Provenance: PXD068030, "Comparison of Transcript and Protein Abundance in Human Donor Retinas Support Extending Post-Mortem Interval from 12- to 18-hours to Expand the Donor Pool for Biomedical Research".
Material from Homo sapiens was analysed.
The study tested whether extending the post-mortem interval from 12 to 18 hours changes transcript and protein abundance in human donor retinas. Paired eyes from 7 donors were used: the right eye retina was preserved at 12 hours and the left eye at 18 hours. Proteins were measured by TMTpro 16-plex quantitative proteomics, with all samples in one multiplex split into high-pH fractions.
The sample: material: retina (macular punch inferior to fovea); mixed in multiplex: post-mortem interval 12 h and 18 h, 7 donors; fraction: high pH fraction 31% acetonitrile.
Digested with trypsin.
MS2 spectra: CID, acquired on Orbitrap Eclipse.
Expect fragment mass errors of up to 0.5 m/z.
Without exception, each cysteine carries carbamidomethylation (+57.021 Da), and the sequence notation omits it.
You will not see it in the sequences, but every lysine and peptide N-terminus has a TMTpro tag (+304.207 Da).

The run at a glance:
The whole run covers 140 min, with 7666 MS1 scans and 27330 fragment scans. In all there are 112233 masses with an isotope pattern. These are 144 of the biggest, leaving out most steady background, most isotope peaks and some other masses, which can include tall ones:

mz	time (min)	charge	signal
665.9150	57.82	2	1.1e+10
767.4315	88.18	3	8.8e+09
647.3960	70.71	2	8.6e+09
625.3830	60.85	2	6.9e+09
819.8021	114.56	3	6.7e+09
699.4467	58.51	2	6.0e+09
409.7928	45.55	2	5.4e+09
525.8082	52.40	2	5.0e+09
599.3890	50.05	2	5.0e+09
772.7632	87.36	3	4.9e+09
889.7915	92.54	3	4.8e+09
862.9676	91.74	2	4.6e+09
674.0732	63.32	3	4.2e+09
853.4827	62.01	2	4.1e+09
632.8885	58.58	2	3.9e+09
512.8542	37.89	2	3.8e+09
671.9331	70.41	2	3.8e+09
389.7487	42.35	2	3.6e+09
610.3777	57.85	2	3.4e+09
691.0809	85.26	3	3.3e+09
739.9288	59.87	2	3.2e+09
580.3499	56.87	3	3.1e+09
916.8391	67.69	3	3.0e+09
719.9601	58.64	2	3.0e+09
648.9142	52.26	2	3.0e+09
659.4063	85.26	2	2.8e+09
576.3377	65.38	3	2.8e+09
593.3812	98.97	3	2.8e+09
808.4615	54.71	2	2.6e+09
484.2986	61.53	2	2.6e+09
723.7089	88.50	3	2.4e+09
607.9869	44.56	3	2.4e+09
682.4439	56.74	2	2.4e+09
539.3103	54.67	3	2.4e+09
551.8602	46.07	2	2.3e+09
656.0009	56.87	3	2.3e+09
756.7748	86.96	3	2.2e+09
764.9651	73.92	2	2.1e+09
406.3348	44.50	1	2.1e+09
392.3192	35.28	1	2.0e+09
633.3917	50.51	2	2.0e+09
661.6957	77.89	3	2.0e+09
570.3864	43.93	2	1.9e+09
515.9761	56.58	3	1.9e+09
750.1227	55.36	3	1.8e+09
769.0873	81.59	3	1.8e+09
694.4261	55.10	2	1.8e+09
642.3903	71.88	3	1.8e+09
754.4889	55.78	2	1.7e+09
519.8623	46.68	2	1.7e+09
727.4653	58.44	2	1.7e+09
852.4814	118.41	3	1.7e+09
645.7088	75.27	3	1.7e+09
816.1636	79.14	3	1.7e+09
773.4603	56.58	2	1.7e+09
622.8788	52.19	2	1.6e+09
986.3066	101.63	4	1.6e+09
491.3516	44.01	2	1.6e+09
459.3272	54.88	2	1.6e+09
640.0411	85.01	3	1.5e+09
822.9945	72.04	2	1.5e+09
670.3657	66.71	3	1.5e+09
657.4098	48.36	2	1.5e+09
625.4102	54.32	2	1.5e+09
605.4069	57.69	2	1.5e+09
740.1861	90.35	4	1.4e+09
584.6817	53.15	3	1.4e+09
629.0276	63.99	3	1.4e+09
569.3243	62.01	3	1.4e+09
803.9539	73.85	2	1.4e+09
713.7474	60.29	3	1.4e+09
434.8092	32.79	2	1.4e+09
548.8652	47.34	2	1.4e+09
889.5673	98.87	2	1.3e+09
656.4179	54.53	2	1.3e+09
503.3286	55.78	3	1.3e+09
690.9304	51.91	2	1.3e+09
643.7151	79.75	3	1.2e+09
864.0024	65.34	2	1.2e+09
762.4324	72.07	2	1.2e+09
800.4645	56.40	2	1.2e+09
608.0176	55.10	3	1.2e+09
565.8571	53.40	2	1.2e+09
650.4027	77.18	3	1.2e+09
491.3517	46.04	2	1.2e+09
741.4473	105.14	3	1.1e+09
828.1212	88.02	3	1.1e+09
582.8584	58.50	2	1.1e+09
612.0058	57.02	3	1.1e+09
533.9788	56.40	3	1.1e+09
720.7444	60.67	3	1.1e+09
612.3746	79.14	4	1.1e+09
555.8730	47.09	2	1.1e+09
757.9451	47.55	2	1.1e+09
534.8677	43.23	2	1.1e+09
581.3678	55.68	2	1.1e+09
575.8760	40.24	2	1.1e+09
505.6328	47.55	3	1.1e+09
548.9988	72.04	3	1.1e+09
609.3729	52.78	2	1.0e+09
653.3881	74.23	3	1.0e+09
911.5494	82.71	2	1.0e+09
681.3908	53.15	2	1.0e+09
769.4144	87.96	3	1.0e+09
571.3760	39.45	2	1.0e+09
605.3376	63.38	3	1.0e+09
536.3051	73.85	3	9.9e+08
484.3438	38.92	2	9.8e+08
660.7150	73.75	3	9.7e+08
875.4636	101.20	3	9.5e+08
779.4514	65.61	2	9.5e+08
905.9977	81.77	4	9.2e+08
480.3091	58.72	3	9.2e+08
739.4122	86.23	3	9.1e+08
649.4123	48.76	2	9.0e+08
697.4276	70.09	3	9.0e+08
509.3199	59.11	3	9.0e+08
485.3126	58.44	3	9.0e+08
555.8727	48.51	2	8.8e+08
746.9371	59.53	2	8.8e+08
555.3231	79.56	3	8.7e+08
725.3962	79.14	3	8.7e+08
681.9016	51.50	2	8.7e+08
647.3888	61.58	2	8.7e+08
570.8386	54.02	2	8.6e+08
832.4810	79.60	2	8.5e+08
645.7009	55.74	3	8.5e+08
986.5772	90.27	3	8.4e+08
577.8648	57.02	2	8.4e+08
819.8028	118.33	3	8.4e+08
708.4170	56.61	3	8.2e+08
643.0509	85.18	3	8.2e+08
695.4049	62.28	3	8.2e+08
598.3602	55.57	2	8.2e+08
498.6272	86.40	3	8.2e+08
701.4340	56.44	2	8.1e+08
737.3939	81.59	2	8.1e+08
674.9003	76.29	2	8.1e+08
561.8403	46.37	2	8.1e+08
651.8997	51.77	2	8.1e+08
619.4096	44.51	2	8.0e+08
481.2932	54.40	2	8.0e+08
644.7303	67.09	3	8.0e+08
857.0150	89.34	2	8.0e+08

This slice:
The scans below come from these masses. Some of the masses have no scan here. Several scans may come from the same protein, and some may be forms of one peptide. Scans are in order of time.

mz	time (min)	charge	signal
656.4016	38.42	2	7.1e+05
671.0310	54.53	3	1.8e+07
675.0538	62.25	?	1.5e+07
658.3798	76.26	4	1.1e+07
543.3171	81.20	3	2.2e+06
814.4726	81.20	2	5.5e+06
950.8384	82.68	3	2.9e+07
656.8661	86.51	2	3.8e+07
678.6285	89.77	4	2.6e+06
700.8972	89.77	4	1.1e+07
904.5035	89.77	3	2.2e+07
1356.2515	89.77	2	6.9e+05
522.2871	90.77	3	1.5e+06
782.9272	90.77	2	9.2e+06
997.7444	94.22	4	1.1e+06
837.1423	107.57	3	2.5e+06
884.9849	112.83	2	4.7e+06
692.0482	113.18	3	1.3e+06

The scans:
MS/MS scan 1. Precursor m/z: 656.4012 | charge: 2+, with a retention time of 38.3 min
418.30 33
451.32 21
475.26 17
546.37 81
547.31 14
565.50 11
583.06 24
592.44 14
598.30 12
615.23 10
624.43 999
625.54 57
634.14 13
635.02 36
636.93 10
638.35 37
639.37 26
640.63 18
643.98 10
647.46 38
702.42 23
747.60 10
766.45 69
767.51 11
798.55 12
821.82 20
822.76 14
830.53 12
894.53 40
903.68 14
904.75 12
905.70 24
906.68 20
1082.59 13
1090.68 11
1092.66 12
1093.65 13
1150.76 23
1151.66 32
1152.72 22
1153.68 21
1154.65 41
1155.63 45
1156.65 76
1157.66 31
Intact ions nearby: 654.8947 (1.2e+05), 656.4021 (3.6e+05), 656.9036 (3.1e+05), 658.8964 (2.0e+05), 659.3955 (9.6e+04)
Proposed sequence: LGAPAM(ox)K 65%
Source protein: Isoform 3 of Microtubule-associated protein 4 (MAP4, P27816-3), if the peptide is right
Fragment matches: b1 at 418.30, y1 at 451.32, b3 at 546.37, b3 13C at 547.31, p-H2O^2 at 647.46, y4 at 766.45, y4 13C at 767.51, y6 at 894.53

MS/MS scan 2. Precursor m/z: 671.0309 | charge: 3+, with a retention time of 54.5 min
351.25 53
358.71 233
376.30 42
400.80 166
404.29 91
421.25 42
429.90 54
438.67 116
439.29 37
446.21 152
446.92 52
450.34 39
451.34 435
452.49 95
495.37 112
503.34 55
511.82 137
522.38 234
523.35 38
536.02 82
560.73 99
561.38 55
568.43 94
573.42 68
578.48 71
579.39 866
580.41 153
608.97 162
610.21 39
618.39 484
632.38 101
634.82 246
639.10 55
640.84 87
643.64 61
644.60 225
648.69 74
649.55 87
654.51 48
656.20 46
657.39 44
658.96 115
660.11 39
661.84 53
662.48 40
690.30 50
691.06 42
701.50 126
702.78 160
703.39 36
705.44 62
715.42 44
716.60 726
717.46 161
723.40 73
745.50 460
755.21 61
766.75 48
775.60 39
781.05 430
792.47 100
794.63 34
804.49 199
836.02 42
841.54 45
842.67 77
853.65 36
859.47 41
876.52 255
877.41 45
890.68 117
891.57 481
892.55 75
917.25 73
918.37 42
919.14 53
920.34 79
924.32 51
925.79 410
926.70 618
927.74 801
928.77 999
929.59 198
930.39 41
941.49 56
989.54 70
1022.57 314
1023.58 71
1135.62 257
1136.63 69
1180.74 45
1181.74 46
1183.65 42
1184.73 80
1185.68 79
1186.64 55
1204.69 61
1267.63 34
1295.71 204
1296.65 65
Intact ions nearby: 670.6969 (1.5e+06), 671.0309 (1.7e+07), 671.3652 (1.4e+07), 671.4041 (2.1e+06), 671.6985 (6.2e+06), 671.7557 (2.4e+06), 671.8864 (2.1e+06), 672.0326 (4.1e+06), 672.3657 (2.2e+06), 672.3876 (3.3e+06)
Proposed sequence: VVECVMLCHGAK 99%
Source protein: Long-chain-fatty-acid--CoA ligase 1 (ACSL1, P33121)
Fragment matches: y4^2 at 358.71, a1 at 376.30, b1 at 404.29, y1 at 451.34, y1 13C at 452.49, y6^2 at 495.37, b2 at 503.34, b6^2 at 511.82, y2 at 522.38, y2 13C at 523.35, y7^2 at 560.73, b7^2 at 568.43, y3 at 579.39, y3 13C at 580.41, b3 at 632.38, y4 at 716.60, y4 13C at 717.46, b10^2 at 745.50, b11^2 at 781.05, b4 at 792.47, y11^2 at 804.49, y5-NH3 at 859.47, y5 at 876.52, y5 13C at 877.41, b5 at 891.57, b5 13C at 892.55, y6 at 989.54, b6 at 1022.57, b6 13C at 1023.58, b7 at 1135.62, b7 13C at 1136.63, b8 at 1295.71, b8 13C at 1296.65

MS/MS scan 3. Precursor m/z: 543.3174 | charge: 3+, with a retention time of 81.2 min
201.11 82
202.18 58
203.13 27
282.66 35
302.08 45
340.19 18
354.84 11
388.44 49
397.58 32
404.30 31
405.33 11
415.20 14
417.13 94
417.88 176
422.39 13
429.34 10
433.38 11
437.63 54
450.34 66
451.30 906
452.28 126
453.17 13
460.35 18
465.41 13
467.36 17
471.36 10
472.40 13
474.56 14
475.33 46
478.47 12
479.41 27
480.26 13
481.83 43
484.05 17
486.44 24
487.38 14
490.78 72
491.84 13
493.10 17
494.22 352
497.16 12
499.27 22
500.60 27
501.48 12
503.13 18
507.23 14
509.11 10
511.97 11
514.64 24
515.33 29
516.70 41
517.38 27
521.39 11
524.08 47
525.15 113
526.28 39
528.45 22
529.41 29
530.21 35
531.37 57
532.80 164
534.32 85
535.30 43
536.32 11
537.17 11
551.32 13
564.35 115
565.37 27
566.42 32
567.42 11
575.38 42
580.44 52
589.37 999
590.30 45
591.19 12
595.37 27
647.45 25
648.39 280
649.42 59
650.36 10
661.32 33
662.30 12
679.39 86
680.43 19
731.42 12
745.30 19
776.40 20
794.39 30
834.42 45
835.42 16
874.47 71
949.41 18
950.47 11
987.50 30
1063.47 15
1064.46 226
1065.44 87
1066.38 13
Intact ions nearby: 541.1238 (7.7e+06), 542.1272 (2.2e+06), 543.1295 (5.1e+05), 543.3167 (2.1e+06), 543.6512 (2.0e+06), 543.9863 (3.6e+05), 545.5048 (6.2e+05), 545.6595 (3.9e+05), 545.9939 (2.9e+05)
Proposed sequence: VMIWDDLK 99%
Source protein: WD repeat domain phosphoinositide-interacting protein 3 (WDR45B, Q5MNZ6)
Fragment matches: y2^2 at 282.66, b1 at 404.30, b1 13C at 405.33, b4^2 at 417.88, y1 at 451.30, y1 13C at 452.28, b5^2 at 475.33, y5^2 at 490.78, b6^2 at 532.80, y2 at 564.35, y2 13C at 565.37, b7^2 at 589.37, b3 at 648.39, b3 13C at 649.42, y3 at 679.39, y3 13C at 680.43, y4-H2O at 776.40, y4 at 794.39, b4 at 834.42, b4 13C at 835.42, b6 at 1064.46, b6 13C at 1065.44

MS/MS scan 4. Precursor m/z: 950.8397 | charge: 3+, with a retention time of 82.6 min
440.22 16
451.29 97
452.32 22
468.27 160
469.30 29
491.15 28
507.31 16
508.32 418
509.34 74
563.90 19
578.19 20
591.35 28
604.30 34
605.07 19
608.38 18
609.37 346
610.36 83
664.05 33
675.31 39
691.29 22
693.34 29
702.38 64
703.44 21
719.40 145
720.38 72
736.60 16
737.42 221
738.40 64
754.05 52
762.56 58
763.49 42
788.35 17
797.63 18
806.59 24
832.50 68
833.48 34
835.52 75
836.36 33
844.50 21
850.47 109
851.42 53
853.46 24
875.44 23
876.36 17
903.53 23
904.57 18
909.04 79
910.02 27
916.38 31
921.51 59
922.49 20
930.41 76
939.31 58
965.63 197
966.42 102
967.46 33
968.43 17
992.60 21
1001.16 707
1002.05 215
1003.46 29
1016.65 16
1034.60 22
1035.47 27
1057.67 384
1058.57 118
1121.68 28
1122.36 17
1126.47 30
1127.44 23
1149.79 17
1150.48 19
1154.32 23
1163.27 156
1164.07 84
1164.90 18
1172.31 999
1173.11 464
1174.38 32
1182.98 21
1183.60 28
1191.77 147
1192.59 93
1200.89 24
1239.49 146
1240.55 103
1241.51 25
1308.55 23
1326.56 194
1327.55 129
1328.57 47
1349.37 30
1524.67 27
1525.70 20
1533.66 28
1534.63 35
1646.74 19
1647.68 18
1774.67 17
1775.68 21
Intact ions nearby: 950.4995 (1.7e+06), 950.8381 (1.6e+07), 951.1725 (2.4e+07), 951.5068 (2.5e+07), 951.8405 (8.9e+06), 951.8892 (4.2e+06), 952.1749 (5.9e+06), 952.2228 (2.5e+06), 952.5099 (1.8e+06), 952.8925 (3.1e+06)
Proposed sequence: YPQCLCLSPTYELALQTGK 99%
Source protein: ATP-dependent RNA helicase DDX19A (DDX19A, Q9NUU7) (or a close relative)
Fragment matches: y1 at 451.29, y1 13C at 452.32, b1 at 468.27, b1 13C at 469.30, y2 at 508.32, y2 13C at 509.34, y3-H2O at 591.35, y3 at 609.37, y3 13C at 610.36, b3-H2O at 675.31, b3 at 693.34, y4-H2O at 719.40, y4 at 737.42, y4 13C at 738.40, y12^2 at 806.59, y5-H2O at 832.50, b11^2 at 844.50, y5 at 850.47, y5 13C at 851.42, b4 at 853.46, y6-H2O at 903.53, b12^2 at 909.04, y6 at 921.51, y6 13C at 922.49, b13^2 at 965.63, b14^2 at 1001.16, y7 at 1034.60, b15^2 at 1057.67, b16^2 at 1121.68, b6 at 1126.47, b6 13C at 1127.44, b17-H2O^2 at 1163.27, b17^2 at 1172.31, b18-H2O^2 at 1191.77, b7 at 1239.49, b7 13C at 1240.55, b8 at 1326.56, b8 13C at 1327.55, b10 at 1524.67, b10 13C at 1525.70

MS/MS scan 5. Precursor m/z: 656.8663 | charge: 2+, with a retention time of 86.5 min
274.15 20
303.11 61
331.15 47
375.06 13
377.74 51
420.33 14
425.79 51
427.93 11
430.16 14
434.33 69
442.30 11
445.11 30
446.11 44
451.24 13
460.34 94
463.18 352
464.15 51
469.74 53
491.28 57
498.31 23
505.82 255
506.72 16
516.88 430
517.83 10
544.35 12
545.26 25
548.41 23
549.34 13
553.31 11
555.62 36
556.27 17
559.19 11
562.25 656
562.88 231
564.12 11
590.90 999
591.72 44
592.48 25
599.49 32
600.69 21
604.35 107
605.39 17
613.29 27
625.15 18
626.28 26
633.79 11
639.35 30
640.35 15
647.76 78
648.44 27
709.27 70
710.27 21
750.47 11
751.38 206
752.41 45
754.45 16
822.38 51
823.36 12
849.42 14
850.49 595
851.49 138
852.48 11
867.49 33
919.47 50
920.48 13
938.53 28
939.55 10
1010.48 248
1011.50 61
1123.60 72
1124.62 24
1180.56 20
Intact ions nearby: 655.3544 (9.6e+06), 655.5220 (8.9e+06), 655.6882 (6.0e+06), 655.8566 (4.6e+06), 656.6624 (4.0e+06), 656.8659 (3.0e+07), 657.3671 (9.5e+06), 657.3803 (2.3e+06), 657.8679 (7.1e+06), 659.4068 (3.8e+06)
Proposed sequence: SVLFVCLGN 99%
Source protein: Low molecular weight phosphotyrosine protein phosphatase (ACP1, P24666)
Fragment matches: y3 at 303.11, y4-H2O at 445.11, y4-NH3 at 446.11, y4 at 463.18, y4 13C at 464.15, b2 at 491.28, y5-NH3 at 545.26, y5 at 562.25, b3 at 604.35, b3 13C at 605.39, y6 at 709.27, y6 13C at 710.27, b4 at 751.38, b4 13C at 752.41, y7 at 822.38, y7 13C at 823.36, b5 at 850.49, b5 13C at 851.49, b6 at 1010.48, b6 13C at 1011.50, b7 at 1123.60, b7 13C at 1124.62, b8 at 1180.56

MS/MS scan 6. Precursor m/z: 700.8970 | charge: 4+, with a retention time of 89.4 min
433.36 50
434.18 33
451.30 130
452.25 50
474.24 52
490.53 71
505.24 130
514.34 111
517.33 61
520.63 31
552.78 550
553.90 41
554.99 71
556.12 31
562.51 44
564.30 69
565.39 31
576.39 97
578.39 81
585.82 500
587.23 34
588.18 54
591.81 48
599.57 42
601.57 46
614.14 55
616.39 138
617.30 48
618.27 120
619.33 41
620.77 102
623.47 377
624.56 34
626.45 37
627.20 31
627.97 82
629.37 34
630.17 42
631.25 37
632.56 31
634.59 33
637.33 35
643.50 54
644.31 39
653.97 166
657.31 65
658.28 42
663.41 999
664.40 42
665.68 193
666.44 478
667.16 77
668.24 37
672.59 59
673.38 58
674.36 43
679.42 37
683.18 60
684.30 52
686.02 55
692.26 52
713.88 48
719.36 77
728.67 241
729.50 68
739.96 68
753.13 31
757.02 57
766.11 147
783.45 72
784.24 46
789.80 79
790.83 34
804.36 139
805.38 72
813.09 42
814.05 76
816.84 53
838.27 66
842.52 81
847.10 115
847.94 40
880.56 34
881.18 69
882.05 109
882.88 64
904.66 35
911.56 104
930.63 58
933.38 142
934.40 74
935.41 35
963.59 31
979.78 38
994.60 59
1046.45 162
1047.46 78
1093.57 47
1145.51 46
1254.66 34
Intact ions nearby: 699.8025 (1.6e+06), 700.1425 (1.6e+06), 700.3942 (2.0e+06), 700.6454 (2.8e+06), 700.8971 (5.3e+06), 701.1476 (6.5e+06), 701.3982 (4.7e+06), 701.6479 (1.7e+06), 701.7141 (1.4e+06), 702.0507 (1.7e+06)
Proposed sequence: VLVPEHEKDVLEWIACVR 99%
Source protein: Prolyl endopeptidase (PREP, P48147)
Fragment matches: y4 at 505.24, b2 at 517.33, b9^3 at 552.78, b10^3 at 585.82, b3 at 616.39, b3 13C at 617.30, y5 at 618.27, y5 13C at 619.33, b11^3 at 623.47, y13^3 at 653.97, b12^3 at 666.44, b13^3 at 728.67, b14^3 at 766.11, y6 at 804.36, y6 13C at 805.38, b5 at 842.52, y11^2 at 847.10, y12^2 at 911.56, y7 at 933.38, y7 13C at 934.40, y8 at 1046.45, y8 13C at 1047.46, y9 at 1145.51

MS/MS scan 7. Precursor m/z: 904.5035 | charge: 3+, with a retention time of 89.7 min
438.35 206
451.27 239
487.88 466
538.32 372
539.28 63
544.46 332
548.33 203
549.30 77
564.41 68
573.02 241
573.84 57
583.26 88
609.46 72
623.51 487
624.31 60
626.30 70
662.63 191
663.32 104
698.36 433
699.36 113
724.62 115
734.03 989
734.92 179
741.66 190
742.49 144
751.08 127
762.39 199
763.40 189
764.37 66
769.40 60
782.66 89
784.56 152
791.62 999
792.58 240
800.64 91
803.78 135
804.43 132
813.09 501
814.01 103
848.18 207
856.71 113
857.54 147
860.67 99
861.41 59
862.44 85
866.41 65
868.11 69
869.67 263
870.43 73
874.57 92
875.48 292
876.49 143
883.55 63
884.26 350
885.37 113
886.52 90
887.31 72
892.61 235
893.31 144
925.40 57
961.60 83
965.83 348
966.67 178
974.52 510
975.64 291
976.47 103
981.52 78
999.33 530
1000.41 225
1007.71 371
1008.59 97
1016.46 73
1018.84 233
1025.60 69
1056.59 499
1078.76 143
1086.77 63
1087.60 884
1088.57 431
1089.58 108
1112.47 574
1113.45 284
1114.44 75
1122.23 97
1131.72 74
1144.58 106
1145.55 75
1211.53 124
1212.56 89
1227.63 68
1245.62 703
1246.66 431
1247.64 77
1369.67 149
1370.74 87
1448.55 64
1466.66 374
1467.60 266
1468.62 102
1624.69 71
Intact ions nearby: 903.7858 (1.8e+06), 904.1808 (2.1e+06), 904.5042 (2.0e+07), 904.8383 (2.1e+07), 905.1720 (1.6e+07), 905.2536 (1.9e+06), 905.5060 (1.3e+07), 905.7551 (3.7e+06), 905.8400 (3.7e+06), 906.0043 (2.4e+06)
Proposed sequence: ISEQIVIGTPGTVLDWCSK 99%
Source protein: ATP-dependent RNA helicase DDX19A (DDX19A, Q9NUU7) (or a close relative)
Fragment matches: y1 at 451.27, b6^2 at 487.88, y2 at 538.32, y2 13C at 539.28, b9^2 at 623.51, y3 at 698.36, y3 13C at 699.36, y10^2 at 734.03, b12^2 at 751.08, b4 at 762.39, y11^2 at 784.56, b13-H2O^2 at 791.62, b13^2 at 800.64, y12^2 at 813.09, y4-H2O at 866.41, y13^2 at 869.67, b5 at 875.48, b5 13C at 876.49, y4 at 884.26, y4 13C at 885.37, b6 at 974.52, y5-H2O at 981.52, y5 at 999.33, y5 13C at 1000.41, b16^2 at 1007.71, b7 or b17^2 at 1087.60, y6 at 1112.47, y6 13C at 1113.45, b18-H2O^2 at 1122.23, b8 at 1144.58, b8 13C at 1145.55, y7 at 1211.53, y7 13C at 1212.56, b9-H2O at 1227.63, b9 at 1245.62, b9 13C at 1246.66, y9 at 1369.67, y9 13C at 1370.74, y10 at 1466.66, y10 13C at 1467.60, y12 at 1624.69

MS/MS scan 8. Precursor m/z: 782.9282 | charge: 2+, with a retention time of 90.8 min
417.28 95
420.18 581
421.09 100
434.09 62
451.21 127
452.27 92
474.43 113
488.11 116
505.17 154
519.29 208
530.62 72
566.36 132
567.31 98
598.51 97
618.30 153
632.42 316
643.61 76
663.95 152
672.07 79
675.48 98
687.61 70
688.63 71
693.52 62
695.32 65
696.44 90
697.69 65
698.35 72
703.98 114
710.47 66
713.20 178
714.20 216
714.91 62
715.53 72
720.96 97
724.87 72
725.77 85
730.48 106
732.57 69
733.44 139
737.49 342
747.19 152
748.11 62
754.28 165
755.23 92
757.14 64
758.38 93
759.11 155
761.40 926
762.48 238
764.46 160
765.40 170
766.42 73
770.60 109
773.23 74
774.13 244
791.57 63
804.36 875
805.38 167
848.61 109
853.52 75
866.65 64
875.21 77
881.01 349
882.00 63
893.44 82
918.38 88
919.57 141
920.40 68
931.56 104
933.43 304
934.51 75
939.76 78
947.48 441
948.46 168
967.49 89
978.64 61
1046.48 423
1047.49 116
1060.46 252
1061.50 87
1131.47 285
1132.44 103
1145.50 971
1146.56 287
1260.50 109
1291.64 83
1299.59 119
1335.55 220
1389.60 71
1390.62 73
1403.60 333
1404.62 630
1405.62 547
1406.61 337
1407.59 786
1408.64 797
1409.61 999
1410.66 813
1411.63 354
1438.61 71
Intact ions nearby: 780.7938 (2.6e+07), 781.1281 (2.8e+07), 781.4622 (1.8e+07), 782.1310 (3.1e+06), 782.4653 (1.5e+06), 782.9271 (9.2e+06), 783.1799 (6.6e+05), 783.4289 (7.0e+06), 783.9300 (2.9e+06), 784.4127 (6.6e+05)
Relative to scan 6, the neutral mass is about 1235.72 Da lighter. Recurring here: scan 6's y4, y5, y6, y7, y8 and y9.
Proposed sequence: DVLEWIACVR 99%
Source protein: Prolyl endopeptidase (PREP, P48147)
Fragment matches: b1 at 420.18, b1 13C at 421.09, y3 at 434.09, y4 at 505.17, b2 at 519.29, y5 at 618.30, b3 at 632.42, a4 at 733.44, b4 at 761.40, b4 13C at 762.48, p-H2O^2 at 774.13, y6 at 804.36, y6 13C at 805.38, y7 at 933.43, y7 13C at 934.51, b5 at 947.48, b5 13C at 948.46, y8 at 1046.48, y8 13C at 1047.49, b6 at 1060.46, b6 13C at 1061.50, b7 at 1131.47, b7 13C at 1132.44, y9 at 1145.50, y9 13C at 1146.56, b8 at 1291.64, b9 at 1390.62

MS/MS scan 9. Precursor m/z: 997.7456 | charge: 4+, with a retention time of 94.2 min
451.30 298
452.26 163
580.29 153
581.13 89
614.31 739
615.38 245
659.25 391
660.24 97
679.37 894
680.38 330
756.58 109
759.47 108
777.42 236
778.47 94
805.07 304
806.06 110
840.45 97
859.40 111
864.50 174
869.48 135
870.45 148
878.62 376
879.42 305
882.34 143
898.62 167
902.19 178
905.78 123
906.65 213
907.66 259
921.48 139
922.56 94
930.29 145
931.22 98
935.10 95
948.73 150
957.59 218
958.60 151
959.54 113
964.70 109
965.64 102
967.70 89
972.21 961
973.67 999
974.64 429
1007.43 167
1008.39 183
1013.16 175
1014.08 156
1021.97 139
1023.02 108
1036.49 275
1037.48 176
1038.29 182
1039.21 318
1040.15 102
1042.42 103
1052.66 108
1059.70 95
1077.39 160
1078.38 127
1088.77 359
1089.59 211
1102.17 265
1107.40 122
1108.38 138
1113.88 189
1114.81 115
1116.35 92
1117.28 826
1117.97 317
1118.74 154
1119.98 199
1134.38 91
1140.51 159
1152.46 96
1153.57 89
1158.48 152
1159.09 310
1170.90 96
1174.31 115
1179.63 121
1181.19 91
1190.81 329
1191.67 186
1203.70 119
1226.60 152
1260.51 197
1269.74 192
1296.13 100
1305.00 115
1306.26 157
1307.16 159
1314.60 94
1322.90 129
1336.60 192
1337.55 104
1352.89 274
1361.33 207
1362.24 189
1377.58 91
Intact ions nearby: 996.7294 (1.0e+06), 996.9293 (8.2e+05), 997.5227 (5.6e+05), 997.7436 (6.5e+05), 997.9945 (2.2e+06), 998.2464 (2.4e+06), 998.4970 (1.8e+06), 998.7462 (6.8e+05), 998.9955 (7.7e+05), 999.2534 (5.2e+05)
Proposed sequence: FQVPSGSPCICAFGTEPNAVIAICADGSYYK 99%
Source protein: WD repeat domain phosphoinositide-interacting protein 3 (WDR45B, Q5MNZ6)
Fragment matches: y1 at 451.30, b2 at 580.29, y2 at 614.31, y2 13C at 615.38, b3 at 679.37, b3 13C at 680.38, y3 at 777.42, y3 13C at 778.47, y4 at 864.50, y5 at 921.48, y5 13C at 922.56, b15^2 at 957.59, y15^2 at 973.67, b7 at 1007.43, b16^2 at 1021.97, y6 at 1036.49, y6 13C at 1037.48, y16^2 at 1038.29, y17^2 at 1088.77, y18^2 at 1117.28, y19^2 at 1190.81, y21^2 at 1306.26, b23^2 at 1361.33

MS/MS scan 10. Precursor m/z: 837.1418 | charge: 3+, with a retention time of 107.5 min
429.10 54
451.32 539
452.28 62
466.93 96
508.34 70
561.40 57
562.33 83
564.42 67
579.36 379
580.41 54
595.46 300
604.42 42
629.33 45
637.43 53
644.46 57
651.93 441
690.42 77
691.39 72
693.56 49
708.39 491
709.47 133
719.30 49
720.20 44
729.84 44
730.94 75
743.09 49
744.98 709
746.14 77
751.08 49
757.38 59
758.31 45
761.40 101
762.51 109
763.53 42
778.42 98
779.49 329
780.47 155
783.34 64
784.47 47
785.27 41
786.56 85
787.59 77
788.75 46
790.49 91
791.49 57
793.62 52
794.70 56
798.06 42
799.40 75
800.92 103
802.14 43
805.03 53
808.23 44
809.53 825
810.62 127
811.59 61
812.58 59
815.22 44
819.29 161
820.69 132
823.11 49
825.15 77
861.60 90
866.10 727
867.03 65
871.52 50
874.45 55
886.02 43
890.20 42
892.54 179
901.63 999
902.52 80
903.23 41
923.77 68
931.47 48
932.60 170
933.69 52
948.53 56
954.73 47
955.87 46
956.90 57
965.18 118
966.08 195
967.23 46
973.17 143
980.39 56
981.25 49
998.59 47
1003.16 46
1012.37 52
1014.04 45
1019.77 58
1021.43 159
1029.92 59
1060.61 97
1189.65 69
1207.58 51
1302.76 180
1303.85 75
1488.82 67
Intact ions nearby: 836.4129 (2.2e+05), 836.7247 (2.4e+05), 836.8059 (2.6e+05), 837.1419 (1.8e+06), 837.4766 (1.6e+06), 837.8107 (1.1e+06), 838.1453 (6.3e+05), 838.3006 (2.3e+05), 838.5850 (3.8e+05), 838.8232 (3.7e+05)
Proposed sequence: TLSLAAAQELWELAEQK 99%
Source protein: Biliverdin reductase A (BLVRA, P53004)
Fragment matches: y1 at 451.32, y1 13C at 452.28, b7^2 at 466.93, y2-H2O at 561.40, y2-NH3 at 562.33, y2 at 579.36, y2 13C at 580.41, b9^2 at 595.46, b10^2 at 651.93, y3-H2O at 690.42, y3 at 708.39, y3 13C at 709.47, b11^2 at 744.98, y4-H2O at 761.40, a5 or y4-NH3 at 762.51, y4 at 779.49, y4 13C at 780.47, b5 at 790.49, b5 13C at 791.49, b12-H2O^2 or b12-NH3^2 at 800.92, b12^2 at 809.53, b6 at 861.60, b13^2 at 866.10, y5 at 892.54, b14^2 at 901.63, b7 at 932.60, b7 13C at 933.69, b15^2 at 966.08, b8 at 1060.61, y7 at 1207.58, b10 at 1302.76, b10 13C at 1303.85, b11 at 1488.82

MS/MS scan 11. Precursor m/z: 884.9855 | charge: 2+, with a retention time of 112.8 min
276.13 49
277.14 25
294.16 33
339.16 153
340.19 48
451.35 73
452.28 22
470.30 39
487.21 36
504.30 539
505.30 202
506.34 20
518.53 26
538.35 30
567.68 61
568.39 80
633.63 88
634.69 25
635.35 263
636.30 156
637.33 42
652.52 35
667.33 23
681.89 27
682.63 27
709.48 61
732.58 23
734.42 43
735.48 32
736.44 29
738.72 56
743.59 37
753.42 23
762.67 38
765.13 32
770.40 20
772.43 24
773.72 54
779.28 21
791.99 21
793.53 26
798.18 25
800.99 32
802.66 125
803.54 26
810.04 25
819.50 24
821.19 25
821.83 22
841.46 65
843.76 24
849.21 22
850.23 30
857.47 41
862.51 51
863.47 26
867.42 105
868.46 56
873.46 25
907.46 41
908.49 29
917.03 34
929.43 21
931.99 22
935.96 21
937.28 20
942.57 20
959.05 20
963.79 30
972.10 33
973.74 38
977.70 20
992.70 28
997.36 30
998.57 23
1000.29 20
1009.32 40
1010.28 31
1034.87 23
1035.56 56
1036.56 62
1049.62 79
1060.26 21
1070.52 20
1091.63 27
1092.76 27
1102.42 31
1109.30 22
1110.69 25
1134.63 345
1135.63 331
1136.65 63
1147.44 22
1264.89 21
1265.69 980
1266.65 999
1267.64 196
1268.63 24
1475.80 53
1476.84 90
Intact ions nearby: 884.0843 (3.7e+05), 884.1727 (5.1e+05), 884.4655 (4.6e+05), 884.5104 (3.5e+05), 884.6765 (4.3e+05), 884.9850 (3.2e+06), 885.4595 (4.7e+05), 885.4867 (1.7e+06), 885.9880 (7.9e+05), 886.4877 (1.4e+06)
Proposed sequence: VLDQFQVMPLQF 99%
Source protein: VPS10 domain-containing receptor SorCS2 (SORCS2, Q96PQ0)
Fragment matches: y2-H2O at 276.13, y2 at 294.16, y4-NH3 at 487.21, y4 at 504.30, y4 13C at 505.30, y5 at 635.35, y6 at 734.42, y7 at 862.51, y7 13C at 863.47, b5 at 907.46, b5 13C at 908.49, b6 at 1035.56, b7 at 1134.63, b8 at 1265.69, b10 at 1475.80

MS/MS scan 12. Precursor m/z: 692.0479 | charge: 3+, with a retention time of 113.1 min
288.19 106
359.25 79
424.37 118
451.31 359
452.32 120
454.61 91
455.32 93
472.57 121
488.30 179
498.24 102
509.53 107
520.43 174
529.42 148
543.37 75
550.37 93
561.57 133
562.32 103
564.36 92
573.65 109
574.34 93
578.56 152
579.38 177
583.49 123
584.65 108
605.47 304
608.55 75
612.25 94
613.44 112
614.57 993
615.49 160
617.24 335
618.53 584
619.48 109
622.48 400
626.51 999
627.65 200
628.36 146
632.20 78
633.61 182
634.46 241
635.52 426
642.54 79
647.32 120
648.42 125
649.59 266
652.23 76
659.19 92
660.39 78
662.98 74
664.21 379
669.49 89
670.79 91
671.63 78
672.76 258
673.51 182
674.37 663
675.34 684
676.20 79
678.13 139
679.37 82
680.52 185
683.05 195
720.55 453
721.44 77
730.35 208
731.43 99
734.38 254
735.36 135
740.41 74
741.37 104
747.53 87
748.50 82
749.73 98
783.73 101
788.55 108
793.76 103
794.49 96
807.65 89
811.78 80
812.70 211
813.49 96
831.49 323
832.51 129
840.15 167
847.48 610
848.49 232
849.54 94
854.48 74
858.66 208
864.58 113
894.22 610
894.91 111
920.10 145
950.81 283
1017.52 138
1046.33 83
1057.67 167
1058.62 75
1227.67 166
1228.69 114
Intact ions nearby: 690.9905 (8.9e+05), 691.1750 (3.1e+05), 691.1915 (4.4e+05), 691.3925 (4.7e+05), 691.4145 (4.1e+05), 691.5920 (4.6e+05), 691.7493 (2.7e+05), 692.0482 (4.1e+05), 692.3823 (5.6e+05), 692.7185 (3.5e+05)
Proposed sequence: WENLPLWTLEEALR 99%
Source protein: Terminal nucleotidyltransferase 4B (TENT4B, Q8NDF8)
Fragment matches: y2 at 288.19, y3 at 359.25, y4 at 488.30, y8^2 at 509.53, y10^2 at 614.57, y5 at 617.24, b7^2 at 622.48, y11^2 at 670.79, b9-H2O^2 at 720.55, y6 at 730.35, y6 13C at 731.43, b3 at 734.38, b3 13C at 735.36, y7 at 831.49, y7 13C at 832.51, b4 at 847.48, b4 13C at 848.49, b11^2 at 858.66, b12^2 at 894.22, b13^2 at 950.81, y8 at 1017.52, b6 at 1057.67, b6 13C at 1058.62, y10 at 1227.67, y10 13C at 1228.69

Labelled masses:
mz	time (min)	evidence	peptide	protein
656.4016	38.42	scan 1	LGAPAM(ox)K (uncertain)	MAP4, if the peptide is right
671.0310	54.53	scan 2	VVECVMLCHGAK	ACSL1
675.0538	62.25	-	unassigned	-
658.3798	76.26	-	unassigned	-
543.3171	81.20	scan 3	VMIWDDLK	WDR45B
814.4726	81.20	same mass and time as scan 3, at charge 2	VMIWDDLK	WDR45B
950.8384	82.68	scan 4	YPQCLCLSPTYELALQTGK	DDX19A (or a close relative)
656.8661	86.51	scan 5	SVLFVCLGN	ACP1
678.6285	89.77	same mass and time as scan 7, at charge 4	ISEQIVIGTPGTVLDWCSK	DDX19A (or a close relative)
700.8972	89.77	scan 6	VLVPEHEKDVLEWIACVR	PREP
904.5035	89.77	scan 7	ISEQIVIGTPGTVLDWCSK	DDX19A (or a close relative)
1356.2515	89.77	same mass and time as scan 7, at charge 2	ISEQIVIGTPGTVLDWCSK	DDX19A (or a close relative)
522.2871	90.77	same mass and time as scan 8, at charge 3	DVLEWIACVR	PREP
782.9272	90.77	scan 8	DVLEWIACVR	PREP
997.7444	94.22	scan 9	FQVPSGSPCICAFGTEPNAVIAICADGSYYK	WDR45B
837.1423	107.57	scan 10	TLSLAAAQELWELAEQK	BLVRA
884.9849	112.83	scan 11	VLDQFQVMPLQF	SORCS2
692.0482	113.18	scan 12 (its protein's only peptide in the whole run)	WENLPLWTLEEALR	TENT4B (rests on one peptide)

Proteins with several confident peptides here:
- Scans 3 and 9: 2 peptides of WD repeat domain phosphoinositide-interacting protein 3 (WDR45B, Q5MNZ6). These scans cover residues 82-89 and 289-319 of its 344 residues.
- Scans 4 and 7: 2 peptides of ATP-dependent RNA helicase DDX19A (DDX19A, Q9NUU7). These scans cover residues 161-179 and 208-226 of its 478 residues. Each could also come from a close relative.
- Scans 6 and 8: 2 peptides of Prolyl endopeptidase (PREP, P48147). These scans cover residues 328-345 of its 710 residues.